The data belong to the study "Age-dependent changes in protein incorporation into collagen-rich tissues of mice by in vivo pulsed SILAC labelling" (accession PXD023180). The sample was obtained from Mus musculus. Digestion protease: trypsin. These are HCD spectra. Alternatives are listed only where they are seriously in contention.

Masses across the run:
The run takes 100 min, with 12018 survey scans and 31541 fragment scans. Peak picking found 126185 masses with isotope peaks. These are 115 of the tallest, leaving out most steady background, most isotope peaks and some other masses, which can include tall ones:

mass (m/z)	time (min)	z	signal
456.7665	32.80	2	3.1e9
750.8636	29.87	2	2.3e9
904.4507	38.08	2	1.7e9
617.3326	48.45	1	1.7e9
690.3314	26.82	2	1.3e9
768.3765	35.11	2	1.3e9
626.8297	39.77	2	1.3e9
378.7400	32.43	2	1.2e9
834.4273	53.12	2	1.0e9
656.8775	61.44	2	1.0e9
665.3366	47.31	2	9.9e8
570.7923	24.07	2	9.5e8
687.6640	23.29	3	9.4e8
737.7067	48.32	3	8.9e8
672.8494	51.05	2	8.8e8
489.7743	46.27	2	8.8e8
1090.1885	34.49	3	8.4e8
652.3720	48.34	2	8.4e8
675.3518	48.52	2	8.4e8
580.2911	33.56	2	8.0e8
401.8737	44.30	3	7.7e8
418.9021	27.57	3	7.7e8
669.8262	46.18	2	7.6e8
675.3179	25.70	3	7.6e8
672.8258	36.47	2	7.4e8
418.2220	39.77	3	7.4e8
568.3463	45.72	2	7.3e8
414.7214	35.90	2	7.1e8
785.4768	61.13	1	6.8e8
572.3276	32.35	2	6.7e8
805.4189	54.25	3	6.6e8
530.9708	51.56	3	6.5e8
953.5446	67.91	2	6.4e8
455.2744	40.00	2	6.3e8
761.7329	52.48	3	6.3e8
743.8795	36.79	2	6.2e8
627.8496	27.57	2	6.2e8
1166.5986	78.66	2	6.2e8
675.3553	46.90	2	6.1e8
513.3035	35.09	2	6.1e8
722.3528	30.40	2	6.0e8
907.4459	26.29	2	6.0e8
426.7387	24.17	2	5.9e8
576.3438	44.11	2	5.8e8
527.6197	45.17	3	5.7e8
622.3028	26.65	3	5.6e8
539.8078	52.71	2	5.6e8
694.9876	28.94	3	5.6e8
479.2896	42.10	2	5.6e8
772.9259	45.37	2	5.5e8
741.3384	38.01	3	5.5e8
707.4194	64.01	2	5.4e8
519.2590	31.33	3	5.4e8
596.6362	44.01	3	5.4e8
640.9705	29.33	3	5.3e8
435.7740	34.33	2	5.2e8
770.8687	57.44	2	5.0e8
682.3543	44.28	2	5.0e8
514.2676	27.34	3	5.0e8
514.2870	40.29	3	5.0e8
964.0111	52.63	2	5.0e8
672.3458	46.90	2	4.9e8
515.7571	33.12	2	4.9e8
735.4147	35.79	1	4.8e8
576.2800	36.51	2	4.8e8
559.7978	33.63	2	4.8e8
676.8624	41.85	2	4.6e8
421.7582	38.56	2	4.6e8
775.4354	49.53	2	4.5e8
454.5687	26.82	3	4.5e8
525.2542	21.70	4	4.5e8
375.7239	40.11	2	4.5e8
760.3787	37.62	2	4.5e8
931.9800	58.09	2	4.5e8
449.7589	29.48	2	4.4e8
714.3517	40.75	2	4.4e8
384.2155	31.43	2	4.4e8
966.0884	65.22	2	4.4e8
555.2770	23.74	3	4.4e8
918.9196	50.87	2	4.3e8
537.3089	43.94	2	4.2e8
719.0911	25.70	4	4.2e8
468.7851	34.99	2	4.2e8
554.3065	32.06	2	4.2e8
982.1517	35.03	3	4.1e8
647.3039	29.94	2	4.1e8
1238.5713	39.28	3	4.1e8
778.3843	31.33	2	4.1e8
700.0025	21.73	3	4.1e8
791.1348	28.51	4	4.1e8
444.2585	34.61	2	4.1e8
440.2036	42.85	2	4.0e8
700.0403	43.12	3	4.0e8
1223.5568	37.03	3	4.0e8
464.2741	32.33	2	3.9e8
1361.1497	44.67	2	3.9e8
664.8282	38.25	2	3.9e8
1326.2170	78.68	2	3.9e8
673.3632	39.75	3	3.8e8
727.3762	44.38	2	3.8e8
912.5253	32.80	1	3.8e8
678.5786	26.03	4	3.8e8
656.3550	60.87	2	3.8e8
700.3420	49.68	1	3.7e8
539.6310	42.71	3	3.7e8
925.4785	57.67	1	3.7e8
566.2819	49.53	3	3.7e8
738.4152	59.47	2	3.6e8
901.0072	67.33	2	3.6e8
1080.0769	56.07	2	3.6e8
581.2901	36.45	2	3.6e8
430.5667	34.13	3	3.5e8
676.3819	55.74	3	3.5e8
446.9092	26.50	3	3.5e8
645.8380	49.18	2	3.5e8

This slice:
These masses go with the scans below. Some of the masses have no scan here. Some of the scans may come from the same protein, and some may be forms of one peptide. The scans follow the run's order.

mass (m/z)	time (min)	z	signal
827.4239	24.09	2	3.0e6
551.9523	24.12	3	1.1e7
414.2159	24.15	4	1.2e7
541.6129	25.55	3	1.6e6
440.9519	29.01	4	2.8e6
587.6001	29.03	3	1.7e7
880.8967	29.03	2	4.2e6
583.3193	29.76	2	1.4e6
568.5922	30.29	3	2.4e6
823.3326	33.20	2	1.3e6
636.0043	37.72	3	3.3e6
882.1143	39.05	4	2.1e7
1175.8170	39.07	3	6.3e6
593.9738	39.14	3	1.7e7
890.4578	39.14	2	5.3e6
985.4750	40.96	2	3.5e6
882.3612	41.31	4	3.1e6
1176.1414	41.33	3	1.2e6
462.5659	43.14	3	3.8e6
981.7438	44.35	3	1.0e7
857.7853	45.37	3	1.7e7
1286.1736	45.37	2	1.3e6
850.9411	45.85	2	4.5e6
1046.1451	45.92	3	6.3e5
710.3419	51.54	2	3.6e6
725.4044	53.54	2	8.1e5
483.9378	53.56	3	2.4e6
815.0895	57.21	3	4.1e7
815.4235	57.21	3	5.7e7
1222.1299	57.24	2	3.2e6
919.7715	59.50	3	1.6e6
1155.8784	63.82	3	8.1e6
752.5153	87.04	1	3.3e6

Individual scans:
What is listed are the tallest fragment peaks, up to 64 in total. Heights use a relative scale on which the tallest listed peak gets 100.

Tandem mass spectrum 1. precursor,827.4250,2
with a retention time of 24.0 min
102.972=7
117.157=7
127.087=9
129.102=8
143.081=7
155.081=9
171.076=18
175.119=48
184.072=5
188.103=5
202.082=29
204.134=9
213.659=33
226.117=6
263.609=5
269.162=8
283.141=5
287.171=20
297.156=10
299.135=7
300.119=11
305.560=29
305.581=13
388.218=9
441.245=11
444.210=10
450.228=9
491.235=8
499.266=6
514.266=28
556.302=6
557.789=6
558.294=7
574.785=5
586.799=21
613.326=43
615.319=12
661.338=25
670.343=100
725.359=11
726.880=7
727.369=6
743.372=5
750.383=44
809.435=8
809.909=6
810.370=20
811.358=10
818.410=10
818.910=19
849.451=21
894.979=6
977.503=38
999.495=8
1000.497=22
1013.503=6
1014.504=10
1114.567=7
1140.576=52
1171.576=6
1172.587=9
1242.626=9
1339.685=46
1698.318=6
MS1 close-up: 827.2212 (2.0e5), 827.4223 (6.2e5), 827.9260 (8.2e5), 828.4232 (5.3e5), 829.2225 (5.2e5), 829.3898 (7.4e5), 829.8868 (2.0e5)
Peak identities: 175.119 (y1), 184.072 (b3-H2O), 202.082 (b3), 226.117 (int PAG), 297.156 (b4-H2O), 491.235 (int PAGHQ), 556.302 (y4), 557.789 (y9++), 558.294 (y9++ 13C), 613.326 (y5), 670.343 (y12++), 726.880 (y13++), 750.383 (y6), 818.410 (parent-H2O++), 818.910 (parent-NH3++), 849.451 (y7), 977.503 (y8), 1114.567 (y9), 1242.626 (y11), 1339.685 (y12)
Peptide matches: {"GGSLPAGHQVHGHMLR": 0.99}

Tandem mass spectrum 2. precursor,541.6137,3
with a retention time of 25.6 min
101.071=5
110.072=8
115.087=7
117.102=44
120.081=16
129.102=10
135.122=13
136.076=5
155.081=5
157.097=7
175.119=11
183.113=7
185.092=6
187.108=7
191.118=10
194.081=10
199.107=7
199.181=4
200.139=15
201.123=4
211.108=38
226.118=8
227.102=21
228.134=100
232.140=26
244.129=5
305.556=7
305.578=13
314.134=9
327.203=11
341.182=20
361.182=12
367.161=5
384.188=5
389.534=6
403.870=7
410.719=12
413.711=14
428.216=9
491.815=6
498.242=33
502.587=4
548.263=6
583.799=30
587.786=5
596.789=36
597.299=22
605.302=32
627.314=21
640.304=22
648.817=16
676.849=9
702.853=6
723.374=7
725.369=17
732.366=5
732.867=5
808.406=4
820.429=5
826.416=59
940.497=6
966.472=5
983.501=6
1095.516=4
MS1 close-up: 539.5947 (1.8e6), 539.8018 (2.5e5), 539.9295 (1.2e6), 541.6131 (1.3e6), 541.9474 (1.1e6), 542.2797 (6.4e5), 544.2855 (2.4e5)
Peak identities: 101.071 (immonium Q), 110.072 (immonium H), 157.097 (int SP-CO), 175.119 (y1), 185.092 (int SP), 187.108 (int VS), 199.107 (int PE-CO), 200.139 (a2), 211.108 (b2-NH3), 227.102 (int PE), 228.134 (b2), 232.140 (y2), 314.134 (int SPE), 327.203 (b3), 361.182 (y3), 384.188 (int PER[Deamidated]), 413.711 (y7++), 498.242 (y4), 548.263 (y9-NH3++), 596.789 (y10-NH3++), 597.299 (y10-NH3++ 13C), 605.302 (y10++), 640.304 (y11-NH3++), 648.817 (y11++), 725.369 (y6), 808.406 (y7-H2O), 826.416 (y7), 966.472 (y8-NH3), 983.501 (y8), 1095.516 (y9-NH3)
Peptide matches: {"VQVSPER[Deamidated]TQVHEGR": 0.99}

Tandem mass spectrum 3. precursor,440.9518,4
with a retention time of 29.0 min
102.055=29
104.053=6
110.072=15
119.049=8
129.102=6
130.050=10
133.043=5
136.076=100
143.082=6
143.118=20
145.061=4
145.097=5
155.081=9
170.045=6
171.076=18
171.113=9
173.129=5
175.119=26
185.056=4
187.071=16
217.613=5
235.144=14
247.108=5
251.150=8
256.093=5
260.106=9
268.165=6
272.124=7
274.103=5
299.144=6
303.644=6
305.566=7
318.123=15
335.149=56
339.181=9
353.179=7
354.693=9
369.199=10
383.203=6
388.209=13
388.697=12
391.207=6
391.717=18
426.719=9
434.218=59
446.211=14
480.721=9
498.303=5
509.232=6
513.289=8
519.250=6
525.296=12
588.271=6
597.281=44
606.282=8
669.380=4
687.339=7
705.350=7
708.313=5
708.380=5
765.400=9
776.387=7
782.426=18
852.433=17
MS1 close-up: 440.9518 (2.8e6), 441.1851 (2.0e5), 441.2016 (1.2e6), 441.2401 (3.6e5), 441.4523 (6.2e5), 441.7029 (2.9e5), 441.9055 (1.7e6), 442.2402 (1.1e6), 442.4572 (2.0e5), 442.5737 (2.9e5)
Peak identities: 102.055 (immonium E), 104.053 (immonium M), 110.072 (immonium H), 133.043 (immonium C(cam)), 136.076 (immonium Y), 143.118 (int VA-CO), 145.061 (int SG), 171.113 (int VA), 175.119 (y1), 187.071 (int AD), 217.613 (y3++), 251.150 (b2), 256.093 (int ADS-H2O), 260.106 (int VC[Carbamidomethyl]), 274.103 (int ADS), 299.144 (y4++), 303.644 (b5++), 318.123 (y2-NH3), 335.149 (y2), 353.179 (b6++), 388.209 (b3), 388.697 (b7++), 434.218 (y3), 446.211 (b8++), 480.721 (b9-H2O++), 509.232 (b10-H2O++), 519.250 (b4), 588.271 (b5-H2O), 597.281 (y4), 606.282 (b5), 687.339 (b6-H2O), 705.350 (b6), 708.313 (y5-H2O), 776.387 (b7)
Peptide matches: {"LHHMSVADSGEYVC[Carbamidomethyl]R": 0.99}

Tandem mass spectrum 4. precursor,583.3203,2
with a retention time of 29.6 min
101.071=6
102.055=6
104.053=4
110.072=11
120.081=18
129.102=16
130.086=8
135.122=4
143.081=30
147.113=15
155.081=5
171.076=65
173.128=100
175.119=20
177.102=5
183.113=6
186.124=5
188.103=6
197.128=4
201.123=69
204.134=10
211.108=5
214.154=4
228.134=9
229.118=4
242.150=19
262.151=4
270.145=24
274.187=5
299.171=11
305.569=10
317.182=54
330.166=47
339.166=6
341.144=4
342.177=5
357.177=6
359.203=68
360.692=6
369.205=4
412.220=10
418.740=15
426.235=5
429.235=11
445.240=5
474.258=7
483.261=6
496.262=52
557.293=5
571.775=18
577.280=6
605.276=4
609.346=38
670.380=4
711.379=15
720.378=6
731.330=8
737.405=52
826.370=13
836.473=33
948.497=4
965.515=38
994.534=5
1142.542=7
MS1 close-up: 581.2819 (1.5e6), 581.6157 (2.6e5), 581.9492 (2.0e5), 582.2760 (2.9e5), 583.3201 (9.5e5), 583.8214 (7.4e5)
Peak identities: 101.071 (immonium Q), 102.055 (immonium E), 110.072 (immonium H), 173.128 (a2), 175.119 (y1), 183.113 (b2-H2O), 201.123 (b2), 211.108 (int EV-H2O), 214.154 (int QI-CO), 228.134 (int VQ), 229.118 (int EV), 242.150 (int QI), 262.151 (y2), 330.166 (b3), 339.166 (int EVQ-H2O), 342.177 (y3-NH3), 357.177 (int EVQ), 359.203 (y3), 360.692 (y6-NH3++), 369.205 (y6++), 418.740 (y7++), 429.235 (b4), 474.258 (y8-H2O++), 483.261 (y8++), 496.262 (y4), 557.293 (b5), 609.346 (y5), 670.380 (b6), 720.378 (y6-NH3), 737.405 (y6), 836.473 (y7), 948.497 (y8-NH3), 965.515 (y8)
Peptide matches: {"SLEVQIHPSR": 0.99}

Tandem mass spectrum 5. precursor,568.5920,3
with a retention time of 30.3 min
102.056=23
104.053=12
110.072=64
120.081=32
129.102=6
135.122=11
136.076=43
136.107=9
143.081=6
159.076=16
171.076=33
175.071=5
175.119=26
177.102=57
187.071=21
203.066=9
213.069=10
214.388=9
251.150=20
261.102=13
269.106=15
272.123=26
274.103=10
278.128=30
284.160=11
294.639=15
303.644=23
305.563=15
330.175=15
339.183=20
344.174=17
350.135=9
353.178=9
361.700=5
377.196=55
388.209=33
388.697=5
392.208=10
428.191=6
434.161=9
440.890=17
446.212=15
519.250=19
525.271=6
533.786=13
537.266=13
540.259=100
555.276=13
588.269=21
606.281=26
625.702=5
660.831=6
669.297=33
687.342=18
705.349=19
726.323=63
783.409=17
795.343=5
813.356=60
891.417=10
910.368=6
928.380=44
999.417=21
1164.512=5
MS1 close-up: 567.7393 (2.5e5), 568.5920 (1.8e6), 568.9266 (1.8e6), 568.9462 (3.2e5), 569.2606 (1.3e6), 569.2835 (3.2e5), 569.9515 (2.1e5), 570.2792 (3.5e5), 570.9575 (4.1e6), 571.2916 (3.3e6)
Compared with scan 3, the neutral mass is about 57.02 Da lighter. Recurring here: scan 3's b4, b5, b5++, b6, b6++, b7++, b8++ and y1. Moved by the same mass: that scan's y2 to 278.128, y3 to 377.196, y4 to 540.259.
Peak identities: 102.056 (immonium E), 104.053 (immonium M), 110.072 (immonium H), 136.076 (immonium Y), 159.076 (int AD-CO), 175.071 (int DS-CO), 175.119 (y1), 187.071 (int AD), 203.066 (int DS), 251.150 (b2), 261.102 (y2-NH3), 269.106 (int HM), 274.103 (int ADS), 278.128 (y2), 294.639 (b5-H2O++), 303.644 (b5++), 344.174 (b6-H2O++), 350.135 (int GEY), 353.178 (b6++), 377.196 (y3), 388.209 (b3), 388.697 (b7++), 446.212 (b8++), 519.250 (b4), 540.259 (y4), 588.269 (b5-H2O), 606.281 (b5), 669.297 (y5), 687.342 (b6-H2O), 705.349 (b6), 726.323 (y6), 795.343 (y7-H2O), 813.356 (y7), 891.417 (b8), 910.368 (y8-H2O), 928.380 (y8), 999.417 (y9), 1164.512 (b11)
Peptide matches: {"LHHMSVADSGEYVCR": 0.99}

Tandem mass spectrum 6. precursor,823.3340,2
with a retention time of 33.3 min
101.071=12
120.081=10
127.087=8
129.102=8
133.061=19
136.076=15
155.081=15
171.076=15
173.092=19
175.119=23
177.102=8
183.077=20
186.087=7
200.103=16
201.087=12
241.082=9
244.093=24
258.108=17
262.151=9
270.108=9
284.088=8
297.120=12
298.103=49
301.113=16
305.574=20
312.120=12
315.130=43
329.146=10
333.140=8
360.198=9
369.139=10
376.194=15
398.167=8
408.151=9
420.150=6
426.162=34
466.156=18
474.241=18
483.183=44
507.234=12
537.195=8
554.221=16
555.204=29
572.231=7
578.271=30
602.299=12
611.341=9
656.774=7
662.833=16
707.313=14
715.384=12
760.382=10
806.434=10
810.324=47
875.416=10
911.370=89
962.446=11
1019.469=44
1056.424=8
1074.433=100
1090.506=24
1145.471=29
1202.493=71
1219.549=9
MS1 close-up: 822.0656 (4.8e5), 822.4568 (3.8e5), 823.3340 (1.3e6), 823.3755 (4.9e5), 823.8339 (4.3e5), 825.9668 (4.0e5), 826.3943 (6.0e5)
Peak identities: 101.071 (immonium Q), 136.076 (immonium Y), 173.092 (a2), 175.119 (y1), 183.077 (b2-H2O), 186.087 (int QG), 201.087 (b2), 244.093 (int DQ), 262.151 (y2), 298.103 (b3-H2O), 301.113 (int DQG), 315.130 (int ADQ), 376.194 (y3), 426.162 (b4-H2O), 483.183 (b5-H2O), 507.234 (y4), 554.221 (b6-H2O), 555.204 (b6-NH3), 572.231 (b6), 578.271 (y5), 656.774 (y12-H2O++), 707.313 (y6), 810.324 (y7), 911.370 (y8), 1056.424 (y9-H2O), 1074.433 (y9), 1145.471 (y10), 1202.493 (y11)
Peptide matches: {"EADQGAYTCEAMNSR": 0.99}

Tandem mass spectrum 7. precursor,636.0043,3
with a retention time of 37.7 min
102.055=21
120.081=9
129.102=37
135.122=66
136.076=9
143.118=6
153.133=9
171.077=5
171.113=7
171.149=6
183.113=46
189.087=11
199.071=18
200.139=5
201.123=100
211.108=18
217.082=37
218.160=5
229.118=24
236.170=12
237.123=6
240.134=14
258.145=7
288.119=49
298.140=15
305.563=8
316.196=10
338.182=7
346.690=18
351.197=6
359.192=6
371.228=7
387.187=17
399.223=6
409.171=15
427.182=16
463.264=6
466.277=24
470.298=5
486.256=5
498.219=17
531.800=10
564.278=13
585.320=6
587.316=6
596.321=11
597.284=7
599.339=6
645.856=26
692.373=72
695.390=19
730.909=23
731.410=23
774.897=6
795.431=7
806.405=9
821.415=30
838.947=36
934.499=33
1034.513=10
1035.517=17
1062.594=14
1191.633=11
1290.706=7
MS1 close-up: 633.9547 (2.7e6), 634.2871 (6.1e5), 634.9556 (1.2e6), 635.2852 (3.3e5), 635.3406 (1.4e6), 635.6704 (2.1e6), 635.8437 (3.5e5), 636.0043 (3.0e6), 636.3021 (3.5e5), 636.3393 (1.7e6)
Peak identities: 102.055 (a1), 129.102 (y1-H2O), 136.076 (immonium Y), 143.118 (int AV-CO), 171.113 (int AV), 189.087 (int SE-CO), 199.071 (int SE-H2O), 201.123 (a2), 211.108 (b2-H2O), 217.082 (int SE), 229.118 (b2), 240.134 (int EK-H2O), 258.145 (int EK), 288.119 (int SEA), 298.140 (b3-H2O), 346.690 (y5++), 371.228 (int EKL), 387.187 (int VSEA), 399.223 (int EAVV), 427.182 (b4-H2O), 466.277 (y3), 470.298 (int VEKL), 486.256 (b9++), 498.219 (b5-H2O), 531.800 (y8++), 587.316 (y9-H2O++), 596.321 (y9++), 597.284 (b6-H2O), 645.856 (y10++), 692.373 (y5), 695.390 (y11++), 730.909 (y12++), 731.410 (y12++ 13C), 795.431 (y13++), 821.415 (y6), 838.947 (y14++), 934.499 (y7), 1062.594 (y8), 1191.633 (y9), 1290.706 (y10)
Peptide matches: {"EVSEAVVEKLEPEYRK selected as M+1": 0.99}

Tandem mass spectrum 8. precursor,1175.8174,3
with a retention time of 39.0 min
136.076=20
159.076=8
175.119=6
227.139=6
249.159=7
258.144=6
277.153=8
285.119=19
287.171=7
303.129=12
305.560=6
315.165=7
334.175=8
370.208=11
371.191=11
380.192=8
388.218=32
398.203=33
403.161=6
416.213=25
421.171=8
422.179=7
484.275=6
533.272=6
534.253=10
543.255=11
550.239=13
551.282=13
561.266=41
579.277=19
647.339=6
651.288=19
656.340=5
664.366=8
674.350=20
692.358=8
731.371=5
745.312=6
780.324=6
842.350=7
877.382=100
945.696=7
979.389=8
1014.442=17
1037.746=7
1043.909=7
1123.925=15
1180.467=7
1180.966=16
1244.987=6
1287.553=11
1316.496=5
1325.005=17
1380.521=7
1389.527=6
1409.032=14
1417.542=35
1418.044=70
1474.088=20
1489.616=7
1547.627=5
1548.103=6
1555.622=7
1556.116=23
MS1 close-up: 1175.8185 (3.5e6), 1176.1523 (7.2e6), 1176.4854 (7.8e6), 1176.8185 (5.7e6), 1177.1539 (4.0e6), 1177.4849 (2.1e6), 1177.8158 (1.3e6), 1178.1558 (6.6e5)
Peak identities: 136.076 (immonium Y), 159.076 (b2), 175.119 (y1), 249.159 (int LY-CO), 258.144 (int SGL), 277.153 (int LY), 285.119 (b4-H2O), 303.129 (b4), 315.165 (int GSGL), 334.175 (int GLY), 388.218 (a5), 398.203 (b5-H2O), 403.161 (int C[Carbamidomethyl]EL), 416.213 (b5), 422.179 (y3), 550.239 (y5), 551.282 (a6), 561.266 (b6-H2O), 579.277 (b6), 651.288 (y6), 664.366 (a7), 674.350 (b7-H2O), 692.358 (b7), 731.371 (b8-H2O), 745.312 (y13++), 780.324 (y7), 842.350 (y15++), 877.382 (y8), 979.389 (y17++), 1014.442 (y9), 1043.909 (y18++), 1123.925 (y19++), 1180.467 (y20++), 1180.966 (y20++ 13C), 1244.987 (y21++), 1287.553 (y11), 1380.521 (y23-NH3++), 1409.032 (y24-NH3++), 1417.542 (y24++), 1418.044 (y24++ 13C), 1474.088 (y25++), 1489.616 (y13), 1555.622 (y26++), 1556.116 (y26++ 13C)
Peptide matches: {"TGSGLYLGQC[Carbamidomethyl]ELC[Carbamidomethyl]EC[Carbamidomethyl]NGHSDLC[Carbamidomethyl]HPETGAC[Carbamidomethyl]SR": 0.99}

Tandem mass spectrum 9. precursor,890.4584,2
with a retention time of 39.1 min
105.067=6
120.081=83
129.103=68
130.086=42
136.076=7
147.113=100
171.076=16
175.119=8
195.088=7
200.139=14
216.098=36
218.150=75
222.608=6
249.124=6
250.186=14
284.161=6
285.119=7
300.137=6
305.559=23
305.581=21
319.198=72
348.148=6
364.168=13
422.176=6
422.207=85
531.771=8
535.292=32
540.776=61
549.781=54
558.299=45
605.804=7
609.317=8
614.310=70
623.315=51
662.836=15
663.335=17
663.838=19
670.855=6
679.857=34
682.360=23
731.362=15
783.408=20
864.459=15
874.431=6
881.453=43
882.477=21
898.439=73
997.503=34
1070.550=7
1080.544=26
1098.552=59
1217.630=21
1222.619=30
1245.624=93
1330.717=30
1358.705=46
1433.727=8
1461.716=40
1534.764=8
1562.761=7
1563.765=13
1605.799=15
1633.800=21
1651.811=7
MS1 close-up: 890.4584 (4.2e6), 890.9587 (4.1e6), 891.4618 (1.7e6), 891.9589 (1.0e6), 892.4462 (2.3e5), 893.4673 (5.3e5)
Peak identities: 120.081 (immonium F), 129.103 (y1-H2O), 130.086 (y1-NH3), 147.113 (y1), 200.139 (y2-H2O), 216.098 (b2), 218.150 (y2), 249.124 (int TF), 285.119 (b3-H2O), 319.198 (y3), 364.168 (int FIC), 422.207 (y4), 535.292 (y5), 540.776 (b11-H2O++), 549.781 (b11++), 558.299 (b5), 614.310 (b12-H2O++), 623.315 (b12++), 670.855 (b13-H2O++), 679.857 (b13++), 682.360 (y6), 731.362 (b14++), 783.408 (b8), 864.459 (y8-H2O), 881.453 (parent-H2O++), 882.477 (y8), 898.439 (b9), 997.503 (b10), 1070.550 (a11), 1080.544 (b11-H2O), 1098.552 (b11), 1217.630 (a12), 1222.619 (y12), 1245.624 (b12), 1330.717 (a13), 1358.705 (b13), 1433.727 (a14), 1461.716 (b14), 1534.764 (a15), 1562.761 (b15), 1563.765 (b15 13C), 1605.799 (a16), 1633.800 (b16)
Peptide matches: {"SQSVRPGADVTFICTAK": 0.99}

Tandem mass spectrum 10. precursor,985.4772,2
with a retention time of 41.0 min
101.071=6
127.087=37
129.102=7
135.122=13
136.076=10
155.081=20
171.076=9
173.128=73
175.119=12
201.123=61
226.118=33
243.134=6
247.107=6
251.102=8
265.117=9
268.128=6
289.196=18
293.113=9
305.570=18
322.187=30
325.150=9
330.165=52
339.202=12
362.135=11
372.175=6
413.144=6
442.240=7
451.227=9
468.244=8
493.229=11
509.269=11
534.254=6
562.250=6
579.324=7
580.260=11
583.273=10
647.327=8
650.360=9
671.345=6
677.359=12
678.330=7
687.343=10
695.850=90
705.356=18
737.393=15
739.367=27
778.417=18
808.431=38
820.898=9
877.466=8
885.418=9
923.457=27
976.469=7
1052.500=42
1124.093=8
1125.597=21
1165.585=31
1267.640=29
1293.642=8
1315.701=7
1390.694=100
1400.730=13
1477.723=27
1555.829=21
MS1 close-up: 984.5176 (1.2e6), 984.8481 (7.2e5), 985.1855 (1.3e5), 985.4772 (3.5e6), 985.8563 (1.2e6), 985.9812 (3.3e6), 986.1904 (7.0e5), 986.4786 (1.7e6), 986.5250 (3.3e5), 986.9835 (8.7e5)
Peak identities: 101.071 (immonium Q), 136.076 (immonium Y), 173.128 (a2), 175.119 (y1), 201.123 (b2), 226.118 (int PQ), 243.134 (int IE), 251.102 (int YS), 265.117 (int EY-CO), 293.113 (int EY), 322.187 (y2), 330.165 (b3), 339.202 (int PQL), 451.227 (y3), 468.244 (int PQLE), 493.229 (b4), 562.250 (b5-H2O), 579.324 (y4), 580.260 (b5), 583.273 (int PQLED), 647.327 (y11++), 650.360 (y5), 687.343 (y12-NH3++), 695.850 (y12++), 737.393 (y6), 739.367 (y13++), 808.431 (y7), 820.898 (y14++), 885.418 (y15++), 923.457 (y8), 976.469 (parent-H2O++), 1052.500 (y9), 1165.585 (y10), 1293.642 (y11), 1390.694 (y12), 1477.723 (y13)
Peptide matches: {"SIEYSPQLEDASAKEFR": 0.99}

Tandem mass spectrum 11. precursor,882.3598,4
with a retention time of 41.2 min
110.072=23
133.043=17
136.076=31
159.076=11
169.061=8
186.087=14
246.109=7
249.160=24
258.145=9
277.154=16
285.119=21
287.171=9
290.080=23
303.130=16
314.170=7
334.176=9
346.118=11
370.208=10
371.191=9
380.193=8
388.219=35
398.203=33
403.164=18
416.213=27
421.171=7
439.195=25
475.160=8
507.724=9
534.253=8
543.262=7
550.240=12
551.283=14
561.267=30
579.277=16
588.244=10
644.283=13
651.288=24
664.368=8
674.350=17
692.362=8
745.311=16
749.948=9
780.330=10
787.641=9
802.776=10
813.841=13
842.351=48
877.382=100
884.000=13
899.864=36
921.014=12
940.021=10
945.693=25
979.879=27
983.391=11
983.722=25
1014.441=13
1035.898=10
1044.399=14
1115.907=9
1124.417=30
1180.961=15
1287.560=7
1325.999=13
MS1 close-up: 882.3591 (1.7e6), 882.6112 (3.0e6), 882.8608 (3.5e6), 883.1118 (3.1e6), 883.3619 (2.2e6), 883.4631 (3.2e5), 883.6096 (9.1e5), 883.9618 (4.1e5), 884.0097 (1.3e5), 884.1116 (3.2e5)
Relative to scan 8, the neutral mass is about 0.98 Da heavier. Shared peaks include that scan's y5, y6, y7, y8, y9, y11, y13++ and y15++. Shifted by that mass, divided by the ion's charge: that scan's y17++ to 979.879, y18++ to 1044.399, y19++ to 1124.417, y20++ to 1180.961.
Peak identities: 110.072 (immonium H), 133.043 (immonium C(cam)), 136.076 (immonium Y), 159.076 (b2), 186.087 (int GQ), 246.109 (b3), 249.160 (int LY-CO), 258.145 (int SGL), 277.154 (int LY), 285.119 (b4-H2O), 290.080 (int C[Carbamidomethyl]E), 303.130 (b4), 334.176 (int GLY), 346.118 (int GQC[Carbamidomethyl]), 388.219 (a5), 398.203 (b5-H2O), 403.164 (int C[Carbamidomethyl]EL), 416.213 (b5), 439.195 (y8++), 475.160 (int GQC[Carbamidomethyl]E), 507.724 (y9++), 550.240 (y5), 551.283 (a6), 561.267 (b6-H2O), 579.277 (b6), 644.283 (y11++), 651.288 (y6), 664.368 (a7), 674.350 (b7-H2O), 692.362 (b7), 745.311 (y13++), 749.948 (y19+++), 780.330 (y7), 787.641 (y20+++), 813.841 (y14++), 842.351 (y15++), 877.382 (y8), 899.864 (y16++), 945.693 (y24+++), 979.879 (y17++), 983.391 (y25+++), 983.722 (y25+++ 13C), 1014.441 (y9), 1044.399 (y18++), 1115.907 (y19-NH3++), 1124.417 (y19++), 1180.961 (y20++), 1287.560 (y11)
Peptide matches: {"TGSGLYLGQC[Carbamidomethyl]ELC[Carbamidomethyl]EC[Carbamidomethyl]N[Deamidated]GHSDLC[Carbamidomethyl]HPETGAC[Carbamidomethyl]SR": 0.99}

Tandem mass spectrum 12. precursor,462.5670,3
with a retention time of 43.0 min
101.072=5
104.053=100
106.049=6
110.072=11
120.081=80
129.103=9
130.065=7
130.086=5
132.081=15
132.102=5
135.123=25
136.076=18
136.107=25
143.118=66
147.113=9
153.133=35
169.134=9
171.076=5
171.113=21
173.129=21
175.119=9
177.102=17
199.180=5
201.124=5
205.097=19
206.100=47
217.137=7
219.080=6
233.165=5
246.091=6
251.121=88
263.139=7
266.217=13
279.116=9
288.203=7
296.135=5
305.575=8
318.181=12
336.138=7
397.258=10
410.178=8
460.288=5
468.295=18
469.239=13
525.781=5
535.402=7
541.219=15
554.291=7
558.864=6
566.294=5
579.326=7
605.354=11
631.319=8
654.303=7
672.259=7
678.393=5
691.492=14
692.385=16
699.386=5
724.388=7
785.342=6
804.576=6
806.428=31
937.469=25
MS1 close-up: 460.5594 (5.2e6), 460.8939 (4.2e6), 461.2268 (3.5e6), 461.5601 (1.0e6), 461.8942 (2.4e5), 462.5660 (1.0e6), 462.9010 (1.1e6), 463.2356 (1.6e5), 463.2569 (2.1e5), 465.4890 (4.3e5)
Peak identities: 104.053 (immonium M), 110.072 (immonium H), 120.081 (immonium F), 135.123 (y1-H2O), 136.107 (y1-NH3), 143.118 (int GL-CO), 153.133 (y1), 171.113 (int GL), 177.102 (int FG-CO), 205.097 (int FG), 246.091 (int MN), 251.121 (a2), 266.217 (y2), 279.116 (b2), 296.135 (int SHA), 318.181 (int FGL), 336.138 (b3), 397.258 (y3), 410.178 (int NSHA), 468.295 (y4), 469.239 (y8++), 525.781 (y9++), 554.291 (y10++), 605.354 (y5), 692.385 (y6), 806.428 (y7), 937.469 (y8)
Peptide matches: {"MFGLMNSHAMLK[Label:13C(6)]": 0.99}

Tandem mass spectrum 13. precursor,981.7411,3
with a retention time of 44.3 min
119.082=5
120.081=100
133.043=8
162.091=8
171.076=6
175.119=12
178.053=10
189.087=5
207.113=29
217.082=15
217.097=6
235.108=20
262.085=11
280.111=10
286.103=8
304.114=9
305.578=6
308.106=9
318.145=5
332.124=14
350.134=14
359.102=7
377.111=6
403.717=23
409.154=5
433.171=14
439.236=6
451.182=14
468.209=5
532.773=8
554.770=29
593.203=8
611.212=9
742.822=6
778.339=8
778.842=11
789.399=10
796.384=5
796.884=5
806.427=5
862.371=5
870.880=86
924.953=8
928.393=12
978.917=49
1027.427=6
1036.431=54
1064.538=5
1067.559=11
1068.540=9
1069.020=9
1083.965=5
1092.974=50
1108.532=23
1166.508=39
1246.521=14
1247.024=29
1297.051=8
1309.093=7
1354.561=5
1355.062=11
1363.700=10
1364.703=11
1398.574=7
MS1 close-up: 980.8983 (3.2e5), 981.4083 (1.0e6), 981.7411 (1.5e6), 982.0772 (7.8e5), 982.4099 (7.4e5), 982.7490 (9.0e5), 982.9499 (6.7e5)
Peak identities: 120.081 (immonium F), 133.043 (immonium C(cam)), 175.119 (y1), 189.087 (int DT-CO), 207.113 (a2), 217.082 (int DT), 217.097 (b2-H2O), 235.108 (b2), 262.085 (int TC[Carbamidomethyl]), 280.111 (int C[Carbamidomethyl]F-CO), 286.103 (int SDT-H2O), 304.114 (int SDT), 308.106 (int C[Carbamidomethyl]F), 318.145 (int PGY), 332.124 (b3-H2O), 350.134 (b3), 359.102 (int DTC[Carbamidomethyl]-H2O), 377.111 (int DTC[Carbamidomethyl]), 403.717 (y7++), 409.154 (int TC[Carbamidomethyl]F), 433.171 (b4-H2O), 439.236 (y8++), 451.182 (b4), 554.770 (y10++), 593.203 (b5-H2O), 611.212 (b5), 742.822 (y13++), 778.339 (y14++), 778.842 (y14++ 13C), 789.399 (y7-NH3), 806.427 (y7), 862.371 (y16-NH3++), 870.880 (y16++), 928.393 (y17++), 978.917 (y18++), 1027.427 (y19-H2O++), 1036.431 (y19++), 1083.965 (y20-H2O++), 1092.974 (y20++), 1108.532 (y10), 1166.508 (y21++), 1246.521 (y22++), 1247.024 (y22++ 13C), 1297.051 (y23++), 1354.561 (y24++), 1355.062 (y24++ 13C)
Peptide matches: {"FSDTC[Carbamidomethyl]FLDTDGQATC[Carbamidomethyl]DAC[Carbamidomethyl]APGYTGRR selected as M+1": 0.40}

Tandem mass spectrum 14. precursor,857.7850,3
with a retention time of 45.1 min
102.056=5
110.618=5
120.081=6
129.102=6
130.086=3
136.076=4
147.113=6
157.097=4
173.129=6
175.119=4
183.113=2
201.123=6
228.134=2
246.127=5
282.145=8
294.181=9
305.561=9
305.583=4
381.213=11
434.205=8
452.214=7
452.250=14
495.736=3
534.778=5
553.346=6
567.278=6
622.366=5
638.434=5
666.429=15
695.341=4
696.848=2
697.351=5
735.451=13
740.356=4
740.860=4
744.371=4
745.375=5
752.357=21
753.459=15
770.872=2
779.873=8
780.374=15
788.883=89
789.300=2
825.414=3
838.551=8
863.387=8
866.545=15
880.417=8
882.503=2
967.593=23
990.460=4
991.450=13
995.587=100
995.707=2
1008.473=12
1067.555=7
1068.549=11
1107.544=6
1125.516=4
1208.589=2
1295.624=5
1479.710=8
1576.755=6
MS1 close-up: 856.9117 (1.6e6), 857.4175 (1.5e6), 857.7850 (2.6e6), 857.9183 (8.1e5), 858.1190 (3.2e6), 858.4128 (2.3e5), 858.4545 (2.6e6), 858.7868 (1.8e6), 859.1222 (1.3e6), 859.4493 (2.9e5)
Peak identities: 102.056 (immonium E), 120.081 (immonium F), 129.102 (y1-H2O), 130.086 (y1-NH3), 147.113 (y1), 173.129 (int IS-CO), 183.113 (int IS-H2O), 201.123 (int IS), 228.134 (int VQ), 282.145 (int PPS), 294.181 (y2), 381.213 (y3), 452.250 (y4), 495.736 (y9-H2O++), 553.346 (b5), 567.278 (y5), 638.434 (a6), 666.429 (b6), 695.341 (y6), 735.451 (b7-H2O), 740.356 (y14++), 740.860 (y14++ 13C), 752.357 (y7), 753.459 (b7), 779.873 (y15-H2O++), 780.374 (y15-NH3++), 788.883 (y15++), 838.551 (a8), 863.387 (y8-NH3), 866.545 (b8), 880.417 (y8), 967.593 (a9), 990.460 (y9-H2O), 991.450 (y9-NH3), 995.587 (b9), 1008.473 (y9), 1107.544 (y10), 1208.589 (y11), 1295.624 (y12), 1479.710 (y14), 1576.755 (y15)
Peptide matches: {"LRSPVISIEPPSSTVQQGQDASFK": 0.99}

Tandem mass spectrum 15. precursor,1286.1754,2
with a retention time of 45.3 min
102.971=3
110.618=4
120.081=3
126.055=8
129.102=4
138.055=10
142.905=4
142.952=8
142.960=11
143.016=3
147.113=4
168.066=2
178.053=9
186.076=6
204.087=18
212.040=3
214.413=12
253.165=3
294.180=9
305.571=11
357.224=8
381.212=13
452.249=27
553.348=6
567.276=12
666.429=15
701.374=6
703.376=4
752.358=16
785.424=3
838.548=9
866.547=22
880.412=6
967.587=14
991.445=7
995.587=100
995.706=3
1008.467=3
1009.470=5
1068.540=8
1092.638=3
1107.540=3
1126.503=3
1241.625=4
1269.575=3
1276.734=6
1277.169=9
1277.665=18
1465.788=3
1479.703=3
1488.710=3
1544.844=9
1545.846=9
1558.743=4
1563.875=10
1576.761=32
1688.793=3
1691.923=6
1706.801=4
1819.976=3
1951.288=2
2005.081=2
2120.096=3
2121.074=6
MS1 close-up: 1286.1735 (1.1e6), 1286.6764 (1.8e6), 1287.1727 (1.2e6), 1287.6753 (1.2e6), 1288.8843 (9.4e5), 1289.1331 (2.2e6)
The same neutral mass as scan 14, at another charge and at about the same time. Recurring here: scan 14's y4, y5, y7, y8, y9, y10, y14 and y15.
Peak identities: 120.081 (immonium F), 129.102 (y1-H2O), 147.113 (y1), 253.165 (b2-NH3), 294.180 (y2), 357.224 (b3), 381.212 (y3), 452.249 (y4), 553.348 (b5), 567.276 (y5), 666.429 (b6), 752.358 (y7), 838.548 (a8), 866.547 (b8), 880.412 (y8), 967.587 (a9), 991.445 (y9-NH3), 995.587 (b9), 1008.467 (y9), 1092.638 (b10), 1107.540 (y10), 1276.734 (b12), 1277.169 (parent-H2O++), 1277.665 (parent-NH3++), 1479.703 (y14), 1558.743 (y15-H2O), 1563.875 (b15), 1576.761 (y15), 1691.923 (b16), 1819.976 (b17), 2005.081 (b19), 2120.096 (b20), 2121.074 (b20 13C)
Peptide matches: {"LRSPVISIEPPSSTVQQGQDASFK": 0.99}

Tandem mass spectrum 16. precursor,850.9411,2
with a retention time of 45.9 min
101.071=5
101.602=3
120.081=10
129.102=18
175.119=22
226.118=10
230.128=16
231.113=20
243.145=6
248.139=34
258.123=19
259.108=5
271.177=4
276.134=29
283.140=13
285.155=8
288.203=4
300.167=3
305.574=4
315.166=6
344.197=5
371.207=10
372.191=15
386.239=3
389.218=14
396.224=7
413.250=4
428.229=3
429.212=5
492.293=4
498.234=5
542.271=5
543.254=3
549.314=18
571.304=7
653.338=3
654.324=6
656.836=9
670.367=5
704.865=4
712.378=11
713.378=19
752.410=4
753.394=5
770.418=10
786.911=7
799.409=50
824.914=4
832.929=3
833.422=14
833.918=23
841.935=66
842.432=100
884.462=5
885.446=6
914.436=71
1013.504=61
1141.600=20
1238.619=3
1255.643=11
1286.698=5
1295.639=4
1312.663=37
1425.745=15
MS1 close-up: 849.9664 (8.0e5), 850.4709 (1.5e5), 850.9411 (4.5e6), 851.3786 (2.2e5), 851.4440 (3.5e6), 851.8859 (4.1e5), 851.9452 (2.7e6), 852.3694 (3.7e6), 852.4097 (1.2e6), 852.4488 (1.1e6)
Peak identities: 101.071 (a1), 120.081 (immonium F), 175.119 (y1), 243.145 (int NK), 248.139 (a2), 258.123 (b2-H2O), 259.108 (b2-NH3), 271.177 (y2-NH3), 276.134 (b2), 285.155 (int LGN), 288.203 (y2), 300.167 (int GNK), 371.207 (b3-H2O), 372.191 (b3-NH3), 389.218 (b3), 413.250 (int LGNK), 428.229 (b4-H2O), 429.212 (b4-NH3), 492.293 (y4), 542.271 (b5-H2O), 543.254 (b5-NH3), 549.314 (y5), 571.304 (y10++), 656.836 (y12++), 670.367 (b6-H2O), 704.865 (y13-NH3++), 712.378 (y6), 713.378 (y13++), 770.418 (b7-NH3), 786.911 (y14++), 799.409 (y7), 841.935 (parent-H2O++), 842.432 (parent-NH3++), 884.462 (b8-H2O), 885.446 (b8-NH3), 914.436 (y8), 1013.504 (y9), 1141.600 (y10), 1238.619 (y11-NH3), 1255.643 (y11), 1295.639 (y12-NH3), 1312.663 (y12), 1425.745 (y13)
Peptide matches: {"QFLGNKVDSYGGFLR": 0.99}

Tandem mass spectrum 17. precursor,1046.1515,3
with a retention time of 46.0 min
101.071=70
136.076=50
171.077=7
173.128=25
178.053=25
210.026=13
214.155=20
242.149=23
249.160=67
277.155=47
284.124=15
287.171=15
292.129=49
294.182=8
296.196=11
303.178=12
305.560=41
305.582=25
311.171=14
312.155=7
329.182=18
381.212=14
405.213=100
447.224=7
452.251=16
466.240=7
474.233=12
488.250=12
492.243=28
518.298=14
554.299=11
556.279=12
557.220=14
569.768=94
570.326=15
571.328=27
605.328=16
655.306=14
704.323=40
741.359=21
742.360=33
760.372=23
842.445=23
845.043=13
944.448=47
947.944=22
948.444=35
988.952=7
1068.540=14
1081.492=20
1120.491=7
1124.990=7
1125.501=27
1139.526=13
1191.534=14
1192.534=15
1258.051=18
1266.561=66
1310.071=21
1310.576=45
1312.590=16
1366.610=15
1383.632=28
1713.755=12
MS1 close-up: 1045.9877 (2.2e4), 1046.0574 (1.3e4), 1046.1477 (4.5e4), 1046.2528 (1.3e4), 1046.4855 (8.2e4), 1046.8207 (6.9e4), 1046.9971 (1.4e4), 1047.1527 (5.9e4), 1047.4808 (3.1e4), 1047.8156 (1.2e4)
Peak identities: 101.071 (immonium Q), 136.076 (immonium Y), 249.160 (a2), 277.155 (b2), 284.124 (int PAD), 294.182 (y2), 311.171 (int QLS-H2O), 329.182 (int QLS), 381.212 (y3), 405.213 (b3), 452.251 (y4), 492.243 (int YQLS), 518.298 (b4), 557.220 (int PADSGE), 605.328 (b5), 944.448 (y8), 1124.990 (y21++), 1258.051 (y24-NH3++), 1266.561 (y24++), 1310.071 (y25++), 1310.576 (y25++ 13C), 1312.590 (y12), 1366.610 (y26++), 1383.632 (y13), 1713.755 (y16)
Peptide matches: {"LYQLSPADSGEYVCQVAGSSHPEHEASFK": 0.90}

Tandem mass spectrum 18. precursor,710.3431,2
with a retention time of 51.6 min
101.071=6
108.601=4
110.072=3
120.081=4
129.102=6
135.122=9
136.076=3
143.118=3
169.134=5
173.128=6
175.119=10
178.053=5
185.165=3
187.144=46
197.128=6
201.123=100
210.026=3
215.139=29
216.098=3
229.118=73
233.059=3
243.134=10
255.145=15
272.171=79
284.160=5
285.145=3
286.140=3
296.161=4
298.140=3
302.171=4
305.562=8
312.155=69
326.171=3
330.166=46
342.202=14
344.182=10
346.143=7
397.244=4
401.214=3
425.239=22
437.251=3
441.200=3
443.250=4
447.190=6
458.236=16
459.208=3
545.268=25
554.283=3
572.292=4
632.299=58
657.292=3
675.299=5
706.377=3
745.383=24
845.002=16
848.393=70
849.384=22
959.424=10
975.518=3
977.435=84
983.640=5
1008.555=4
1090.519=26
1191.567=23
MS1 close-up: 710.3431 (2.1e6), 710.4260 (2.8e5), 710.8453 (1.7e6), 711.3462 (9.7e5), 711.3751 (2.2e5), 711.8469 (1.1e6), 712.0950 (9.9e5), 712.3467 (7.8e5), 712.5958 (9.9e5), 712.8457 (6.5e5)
Peak identities: 175.119 (y1), 187.144 (int IT-CO), 197.128 (int IT-H2O), 201.123 (a2), 215.139 (int IT), 229.118 (b2), 233.059 (int EC), 243.134 (int LE), 255.145 (y2-NH3), 272.171 (y2), 302.171 (a3), 312.155 (b3-H2O), 326.171 (int TLE-H2O), 330.166 (b3), 344.182 (int TLE), 346.143 (int LEC), 401.214 (y3), 425.239 (b4-H2O), 443.250 (b4), 447.190 (int TLEC), 458.236 (y4), 545.268 (y5), 554.283 (b5-H2O), 572.292 (b5), 632.299 (y6), 657.292 (b6-H2O), 675.299 (b6), 745.383 (y7), 848.393 (y8), 849.384 (y8 13C), 959.424 (y9-H2O), 977.435 (y9), 1090.519 (y10), 1191.567 (y11)
Peptide matches: {"DITLECISSGEPR": 0.99}

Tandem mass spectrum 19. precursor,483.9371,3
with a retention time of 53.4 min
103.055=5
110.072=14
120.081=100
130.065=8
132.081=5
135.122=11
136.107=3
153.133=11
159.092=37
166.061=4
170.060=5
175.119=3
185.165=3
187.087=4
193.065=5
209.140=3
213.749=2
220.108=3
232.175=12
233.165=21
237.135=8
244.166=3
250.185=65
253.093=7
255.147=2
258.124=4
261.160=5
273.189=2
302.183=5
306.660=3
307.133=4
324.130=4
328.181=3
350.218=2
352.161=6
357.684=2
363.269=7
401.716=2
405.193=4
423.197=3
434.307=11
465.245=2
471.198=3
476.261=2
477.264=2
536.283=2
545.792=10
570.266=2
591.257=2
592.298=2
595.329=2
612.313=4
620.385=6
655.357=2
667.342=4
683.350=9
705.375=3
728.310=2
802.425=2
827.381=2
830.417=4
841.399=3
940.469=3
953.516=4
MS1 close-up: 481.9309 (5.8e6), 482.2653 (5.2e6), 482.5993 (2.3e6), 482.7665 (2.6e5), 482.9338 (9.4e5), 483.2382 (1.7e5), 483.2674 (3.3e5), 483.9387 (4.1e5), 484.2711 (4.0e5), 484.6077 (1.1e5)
Peak identities: 110.072 (immonium H), 120.081 (immonium F), 135.122 (y1-H2O), 136.107 (y1-NH3), 153.133 (y1), 159.092 (immonium W), 209.140 (int VH-CO), 232.175 (y2-H2O), 233.165 (a2), 237.135 (int VH), 250.185 (y2), 253.093 (int HD), 258.124 (int WA), 261.160 (b2), 302.183 (y5-NH3++), 306.660 (b5++), 324.130 (int HDA), 350.218 (int LVH), 352.161 (int VHD), 363.269 (y3), 405.193 (int AFW), 423.197 (int VHDA), 434.307 (y4), 465.245 (int LVHD), 471.198 (int HDAF), 477.264 (y8++), 545.792 (y9++), 595.329 (y10++), 612.313 (b5), 620.385 (y5), 655.357 (a6), 683.350 (b6), 802.425 (a7), 830.417 (b7), 953.516 (y8)
Peptide matches: {"FLVHDAFWALPK[Label:13C(6)]": 0.99}

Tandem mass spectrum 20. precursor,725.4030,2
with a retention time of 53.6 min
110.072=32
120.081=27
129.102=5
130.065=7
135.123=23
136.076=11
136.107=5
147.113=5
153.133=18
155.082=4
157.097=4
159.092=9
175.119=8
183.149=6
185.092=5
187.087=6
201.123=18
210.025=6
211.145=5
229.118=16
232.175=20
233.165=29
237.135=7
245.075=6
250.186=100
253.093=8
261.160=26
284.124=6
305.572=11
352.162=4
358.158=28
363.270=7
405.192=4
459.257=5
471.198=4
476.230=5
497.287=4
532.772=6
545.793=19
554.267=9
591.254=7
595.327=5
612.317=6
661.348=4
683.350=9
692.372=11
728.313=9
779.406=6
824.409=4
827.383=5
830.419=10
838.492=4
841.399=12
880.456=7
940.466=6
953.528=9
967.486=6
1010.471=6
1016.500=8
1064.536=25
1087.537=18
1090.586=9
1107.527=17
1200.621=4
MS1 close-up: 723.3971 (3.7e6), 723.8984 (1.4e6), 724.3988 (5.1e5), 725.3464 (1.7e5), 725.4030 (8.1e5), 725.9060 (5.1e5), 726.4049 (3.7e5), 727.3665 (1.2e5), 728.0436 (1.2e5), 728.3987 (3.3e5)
Same neutral mass as scan 19, at another charge and at about the same time. The peaks in common include that scan's b6, b7, y1, y2, y3, y8, y9++ and y10++.
Peak identities: 110.072 (immonium H), 120.081 (immonium F), 135.123 (y1-H2O), 136.107 (y1-NH3), 153.133 (y1), 159.092 (immonium W), 183.149 (int LP-CO), 211.145 (int LP), 232.175 (y2-H2O), 233.165 (a2), 237.135 (int VH), 250.186 (y2), 253.093 (int HD), 261.160 (b2), 352.162 (int VHD), 363.270 (y3), 405.192 (int AFW), 471.198 (int HDAF), 476.230 (int AFWA), 497.287 (b4), 545.793 (y9++), 595.327 (y10++), 612.317 (b5), 683.350 (b6), 830.419 (b7), 838.492 (y7), 953.528 (y8), 1016.500 (b8), 1087.537 (b9), 1090.586 (y9), 1200.621 (b10)
Peptide matches: {"FLVHDAFWALPK[Label:13C(6)]": 0.99}

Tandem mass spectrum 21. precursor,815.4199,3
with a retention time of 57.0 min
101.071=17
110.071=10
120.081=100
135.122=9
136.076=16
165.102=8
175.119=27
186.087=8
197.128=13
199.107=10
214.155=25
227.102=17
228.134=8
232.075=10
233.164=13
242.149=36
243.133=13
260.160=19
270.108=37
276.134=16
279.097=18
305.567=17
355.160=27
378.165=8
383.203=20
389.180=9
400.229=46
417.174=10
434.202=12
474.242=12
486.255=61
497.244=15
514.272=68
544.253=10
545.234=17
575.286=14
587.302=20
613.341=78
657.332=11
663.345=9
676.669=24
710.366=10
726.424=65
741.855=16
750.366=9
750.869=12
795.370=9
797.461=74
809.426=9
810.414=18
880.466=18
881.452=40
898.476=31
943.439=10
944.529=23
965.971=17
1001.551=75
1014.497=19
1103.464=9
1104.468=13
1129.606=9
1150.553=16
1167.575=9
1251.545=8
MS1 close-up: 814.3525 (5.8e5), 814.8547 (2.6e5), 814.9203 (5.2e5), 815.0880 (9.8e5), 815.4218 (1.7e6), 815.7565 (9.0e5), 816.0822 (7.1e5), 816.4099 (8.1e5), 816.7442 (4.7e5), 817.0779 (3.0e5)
Peak identities: 101.071 (a1), 110.071 (immonium H), 120.081 (immonium F), 175.119 (y1), 186.087 (int QG), 214.155 (a2), 242.149 (b2), 270.108 (int PGD), 276.134 (int FQ), 383.203 (y3-NH3), 400.229 (y3), 417.174 (int PGDF), 497.244 (y4-NH3), 514.272 (y4), 545.234 (int PGDFQ), 575.286 (b11-H2O++), 613.341 (y5), 663.345 (b6-NH3), 726.424 (y6), 741.855 (b14-NH3++), 750.366 (b14++), 750.869 (b14++ 13C), 797.461 (y7), 810.414 (b7-NH3), 880.466 (b8-H2O), 881.452 (b8-NH3), 898.476 (b8), 944.529 (y8), 1001.551 (y9), 1129.606 (y10), 1150.553 (b11-NH3), 1167.575 (b11)
Peptide matches: {"QLISTHFAPGDFQGFALVNPQR selected as M+1": 0.90}

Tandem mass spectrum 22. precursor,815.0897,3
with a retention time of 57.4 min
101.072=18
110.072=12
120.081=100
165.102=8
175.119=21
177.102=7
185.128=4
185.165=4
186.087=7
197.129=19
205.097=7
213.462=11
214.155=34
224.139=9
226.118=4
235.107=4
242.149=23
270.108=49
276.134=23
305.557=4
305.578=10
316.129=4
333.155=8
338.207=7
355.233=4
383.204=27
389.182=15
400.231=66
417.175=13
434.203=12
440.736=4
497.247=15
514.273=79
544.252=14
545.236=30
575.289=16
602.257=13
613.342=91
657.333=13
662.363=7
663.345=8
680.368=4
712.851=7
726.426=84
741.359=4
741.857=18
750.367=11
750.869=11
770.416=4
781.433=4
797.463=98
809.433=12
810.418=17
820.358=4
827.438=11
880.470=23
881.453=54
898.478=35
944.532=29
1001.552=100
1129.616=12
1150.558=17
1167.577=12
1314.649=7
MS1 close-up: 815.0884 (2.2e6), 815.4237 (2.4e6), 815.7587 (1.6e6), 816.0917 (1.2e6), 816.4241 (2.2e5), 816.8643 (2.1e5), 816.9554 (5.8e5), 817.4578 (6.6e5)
Peak identities: 101.072 (a1), 110.072 (immonium H), 120.081 (immonium F), 175.119 (y1), 177.102 (int GF-CO), 185.128 (int AL), 186.087 (int QG), 205.097 (int GF), 214.155 (a2), 224.139 (b2-H2O), 226.118 (int PQ), 242.149 (b2), 270.108 (int PGD), 276.134 (int FQ), 333.155 (int FQG), 338.207 (b3-NH3), 355.233 (b3), 383.204 (y3-NH3), 400.231 (y3), 417.175 (int PGDF), 440.736 (b8-H2O++), 497.247 (y4-NH3), 514.273 (y4), 545.236 (int PGDFQ), 575.289 (b11-H2O++), 602.257 (int PGDFQG), 613.342 (y5), 662.363 (b6-H2O), 663.345 (b6-NH3), 680.368 (b6), 712.851 (b13-H2O++), 726.426 (y6), 741.359 (b14-H2O++), 741.857 (b14-NH3++), 750.367 (b14++), 750.869 (b14++ 13C), 797.463 (y7), 810.418 (b7-NH3), 827.438 (b7), 880.470 (b8-H2O), 881.453 (b8-NH3), 898.478 (b8), 944.532 (y8), 1001.552 (y9), 1129.616 (y10), 1150.558 (b11-NH3), 1167.577 (b11), 1314.649 (b12)
Peptide matches: {"QLISTHFAPGDFQGFALVNPQR": 0.99}

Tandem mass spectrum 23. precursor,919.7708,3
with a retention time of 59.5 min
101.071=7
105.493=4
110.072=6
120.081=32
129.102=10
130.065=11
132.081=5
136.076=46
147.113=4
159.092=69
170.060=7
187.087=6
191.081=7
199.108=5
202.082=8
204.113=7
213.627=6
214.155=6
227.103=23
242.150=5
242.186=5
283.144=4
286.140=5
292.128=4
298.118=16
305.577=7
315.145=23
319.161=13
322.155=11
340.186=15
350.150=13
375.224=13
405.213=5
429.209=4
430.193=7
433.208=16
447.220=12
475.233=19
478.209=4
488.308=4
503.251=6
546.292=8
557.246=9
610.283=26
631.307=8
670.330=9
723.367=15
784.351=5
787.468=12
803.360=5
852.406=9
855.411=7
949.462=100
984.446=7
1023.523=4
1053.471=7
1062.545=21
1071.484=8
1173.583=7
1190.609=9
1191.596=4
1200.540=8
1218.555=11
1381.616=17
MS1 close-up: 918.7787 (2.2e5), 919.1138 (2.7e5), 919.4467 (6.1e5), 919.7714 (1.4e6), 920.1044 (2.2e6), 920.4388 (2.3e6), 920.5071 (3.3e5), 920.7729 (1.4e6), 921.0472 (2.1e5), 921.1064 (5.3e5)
Peak identities: 101.071 (immonium Q), 110.072 (immonium H), 120.081 (immonium F), 129.102 (y1-H2O), 136.076 (immonium Y), 147.113 (y1), 159.092 (immonium W), 199.108 (int PE-CO), 202.082 (b2), 214.155 (int QL-CO), 227.103 (int PE), 242.150 (int QL), 292.128 (int YQ), 315.145 (int WQ), 319.161 (y3), 322.155 (int YW-CO), 340.186 (int LPE), 350.150 (int YW), 405.213 (int IYQ), 429.209 (y4-H2O), 430.193 (y4-NH3), 447.220 (y4), 475.233 (y8++), 478.209 (int YWQ), 503.251 (int PEIY), 557.246 (b5), 610.283 (y5), 631.307 (int PEIYQ), 670.330 (b6), 723.367 (y6), 784.351 (b13++), 852.406 (y7), 855.411 (b8), 949.462 (y8), 984.446 (b9), 1053.471 (b10-H2O), 1062.545 (y9), 1071.484 (b10), 1173.583 (y10-NH3), 1190.609 (y10), 1191.596 (y10 13C), 1200.540 (b11-H2O), 1218.555 (b11), 1381.616 (b12)
Peptide matches: {"SNFAHLGQESFYWQLPEIYQGDK": 0.99}

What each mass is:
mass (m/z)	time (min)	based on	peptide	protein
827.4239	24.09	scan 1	GGSLPAGHQVHGHMLR	Hspg2
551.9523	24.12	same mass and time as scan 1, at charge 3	GGSLPAGHQVHGHMLR	Hspg2
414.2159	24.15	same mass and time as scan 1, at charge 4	GGSLPAGHQVHGHMLR	Hspg2
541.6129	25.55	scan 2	VQVSPER[Deamidated]TQVHEGR	Hspg2
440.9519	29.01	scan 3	LHHMSVADSGEYVC[Carbamidomethyl]R	Hspg2
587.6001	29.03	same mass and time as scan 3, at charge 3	LHHMSVADSGEYVC[Carbamidomethyl]R	Hspg2
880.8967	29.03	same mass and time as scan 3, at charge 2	LHHMSVADSGEYVC[Carbamidomethyl]R	Hspg2
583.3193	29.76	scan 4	SLEVQIHPSR	Hspg2
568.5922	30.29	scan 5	LHHMSVADSGEYVCR	Hspg2
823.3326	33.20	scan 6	EADQGAYTCEAMNSR	Hspg2
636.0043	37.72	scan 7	EVSEAVVEKLEPEYRK selected as M+1	Hspg2
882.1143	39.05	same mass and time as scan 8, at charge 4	TGSGLYLGQC[Carbamidomethyl]ELC[Carbamidomethyl]EC[Carbamidomethyl]NGHSDLC[Carbamidomethyl]HPETGAC[Carbamidomethyl]SR	Hspg2
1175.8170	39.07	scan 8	TGSGLYLGQC[Carbamidomethyl]ELC[Carbamidomethyl]EC[Carbamidomethyl]NGHSDLC[Carbamidomethyl]HPETGAC[Carbamidomethyl]SR	Hspg2
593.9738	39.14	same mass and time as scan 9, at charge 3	SQSVRPGADVTFICTAK	Hspg2
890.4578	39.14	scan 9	SQSVRPGADVTFICTAK	Hspg2
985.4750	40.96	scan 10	SIEYSPQLEDASAKEFR	Hspg2
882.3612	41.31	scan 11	TGSGLYLGQC[Carbamidomethyl]ELC[Carbamidomethyl]EC[Carbamidomethyl]N[Deamidated]GHSDLC[Carbamidomethyl]HPETGAC[Carbamidomethyl]SR	Hspg2
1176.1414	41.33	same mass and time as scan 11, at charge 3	TGSGLYLGQC[Carbamidomethyl]ELC[Carbamidomethyl]EC[Carbamidomethyl]N[Deamidated]GHSDLC[Carbamidomethyl]HPETGAC[Carbamidomethyl]SR	Hspg2
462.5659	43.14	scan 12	MFGLMNSHAMLK[Label:13C(6)]	Hspg2
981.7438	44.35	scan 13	FSDTC[Carbamidomethyl]FLDTDGQATC[Carbamidomethyl]DAC[Carbamidomethyl]APGYTGRR selected as M+1 (only a guess)	Hspg2, if the peptide is right
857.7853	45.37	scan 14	LRSPVISIEPPSSTVQQGQDASFK	Hspg2
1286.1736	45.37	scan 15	LRSPVISIEPPSSTVQQGQDASFK	Hspg2
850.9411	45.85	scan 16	QFLGNKVDSYGGFLR	Hspg2
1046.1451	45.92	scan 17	LYQLSPADSGEYVCQVAGSSHPEHEASFK	Hspg2
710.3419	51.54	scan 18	DITLECISSGEPR	Hspg2
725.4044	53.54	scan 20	FLVHDAFWALPK[Label:13C(6)]	Hspg2
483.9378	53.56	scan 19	FLVHDAFWALPK[Label:13C(6)]	Hspg2
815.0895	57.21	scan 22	QLISTHFAPGDFQGFALVNPQR	Hspg2
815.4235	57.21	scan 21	QLISTHFAPGDFQGFALVNPQR selected as M+1	Hspg2
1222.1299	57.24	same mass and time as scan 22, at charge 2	QLISTHFAPGDFQGFALVNPQR	Hspg2
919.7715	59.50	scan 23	SNFAHLGQESFYWQLPEIYQGDK	Hspg2
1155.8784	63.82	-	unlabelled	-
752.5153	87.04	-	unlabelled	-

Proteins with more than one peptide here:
- Scans 1, 2, 3, 4, 5, 6, 7, 8, 9, 10, 11, 12, 14, 15, 16, 17, 18, 19, 20, 21, 22 and 23: 17 peptides of Basement membrane-specific heparan sulfate proteoglycan core protein (Hspg2, Q05793). These scans cover residues 93-125, 471-485, 589-615, 1342-1363, 1385-1407, 1551-1581, 1675-1684, 1779-1795, 1957-1970, 2008-2022, 2186-2201, 2300-2328, 2341-2364, 2451-2463 and 2481-2492 of its 3707 residues. Scan 13 may belong here too.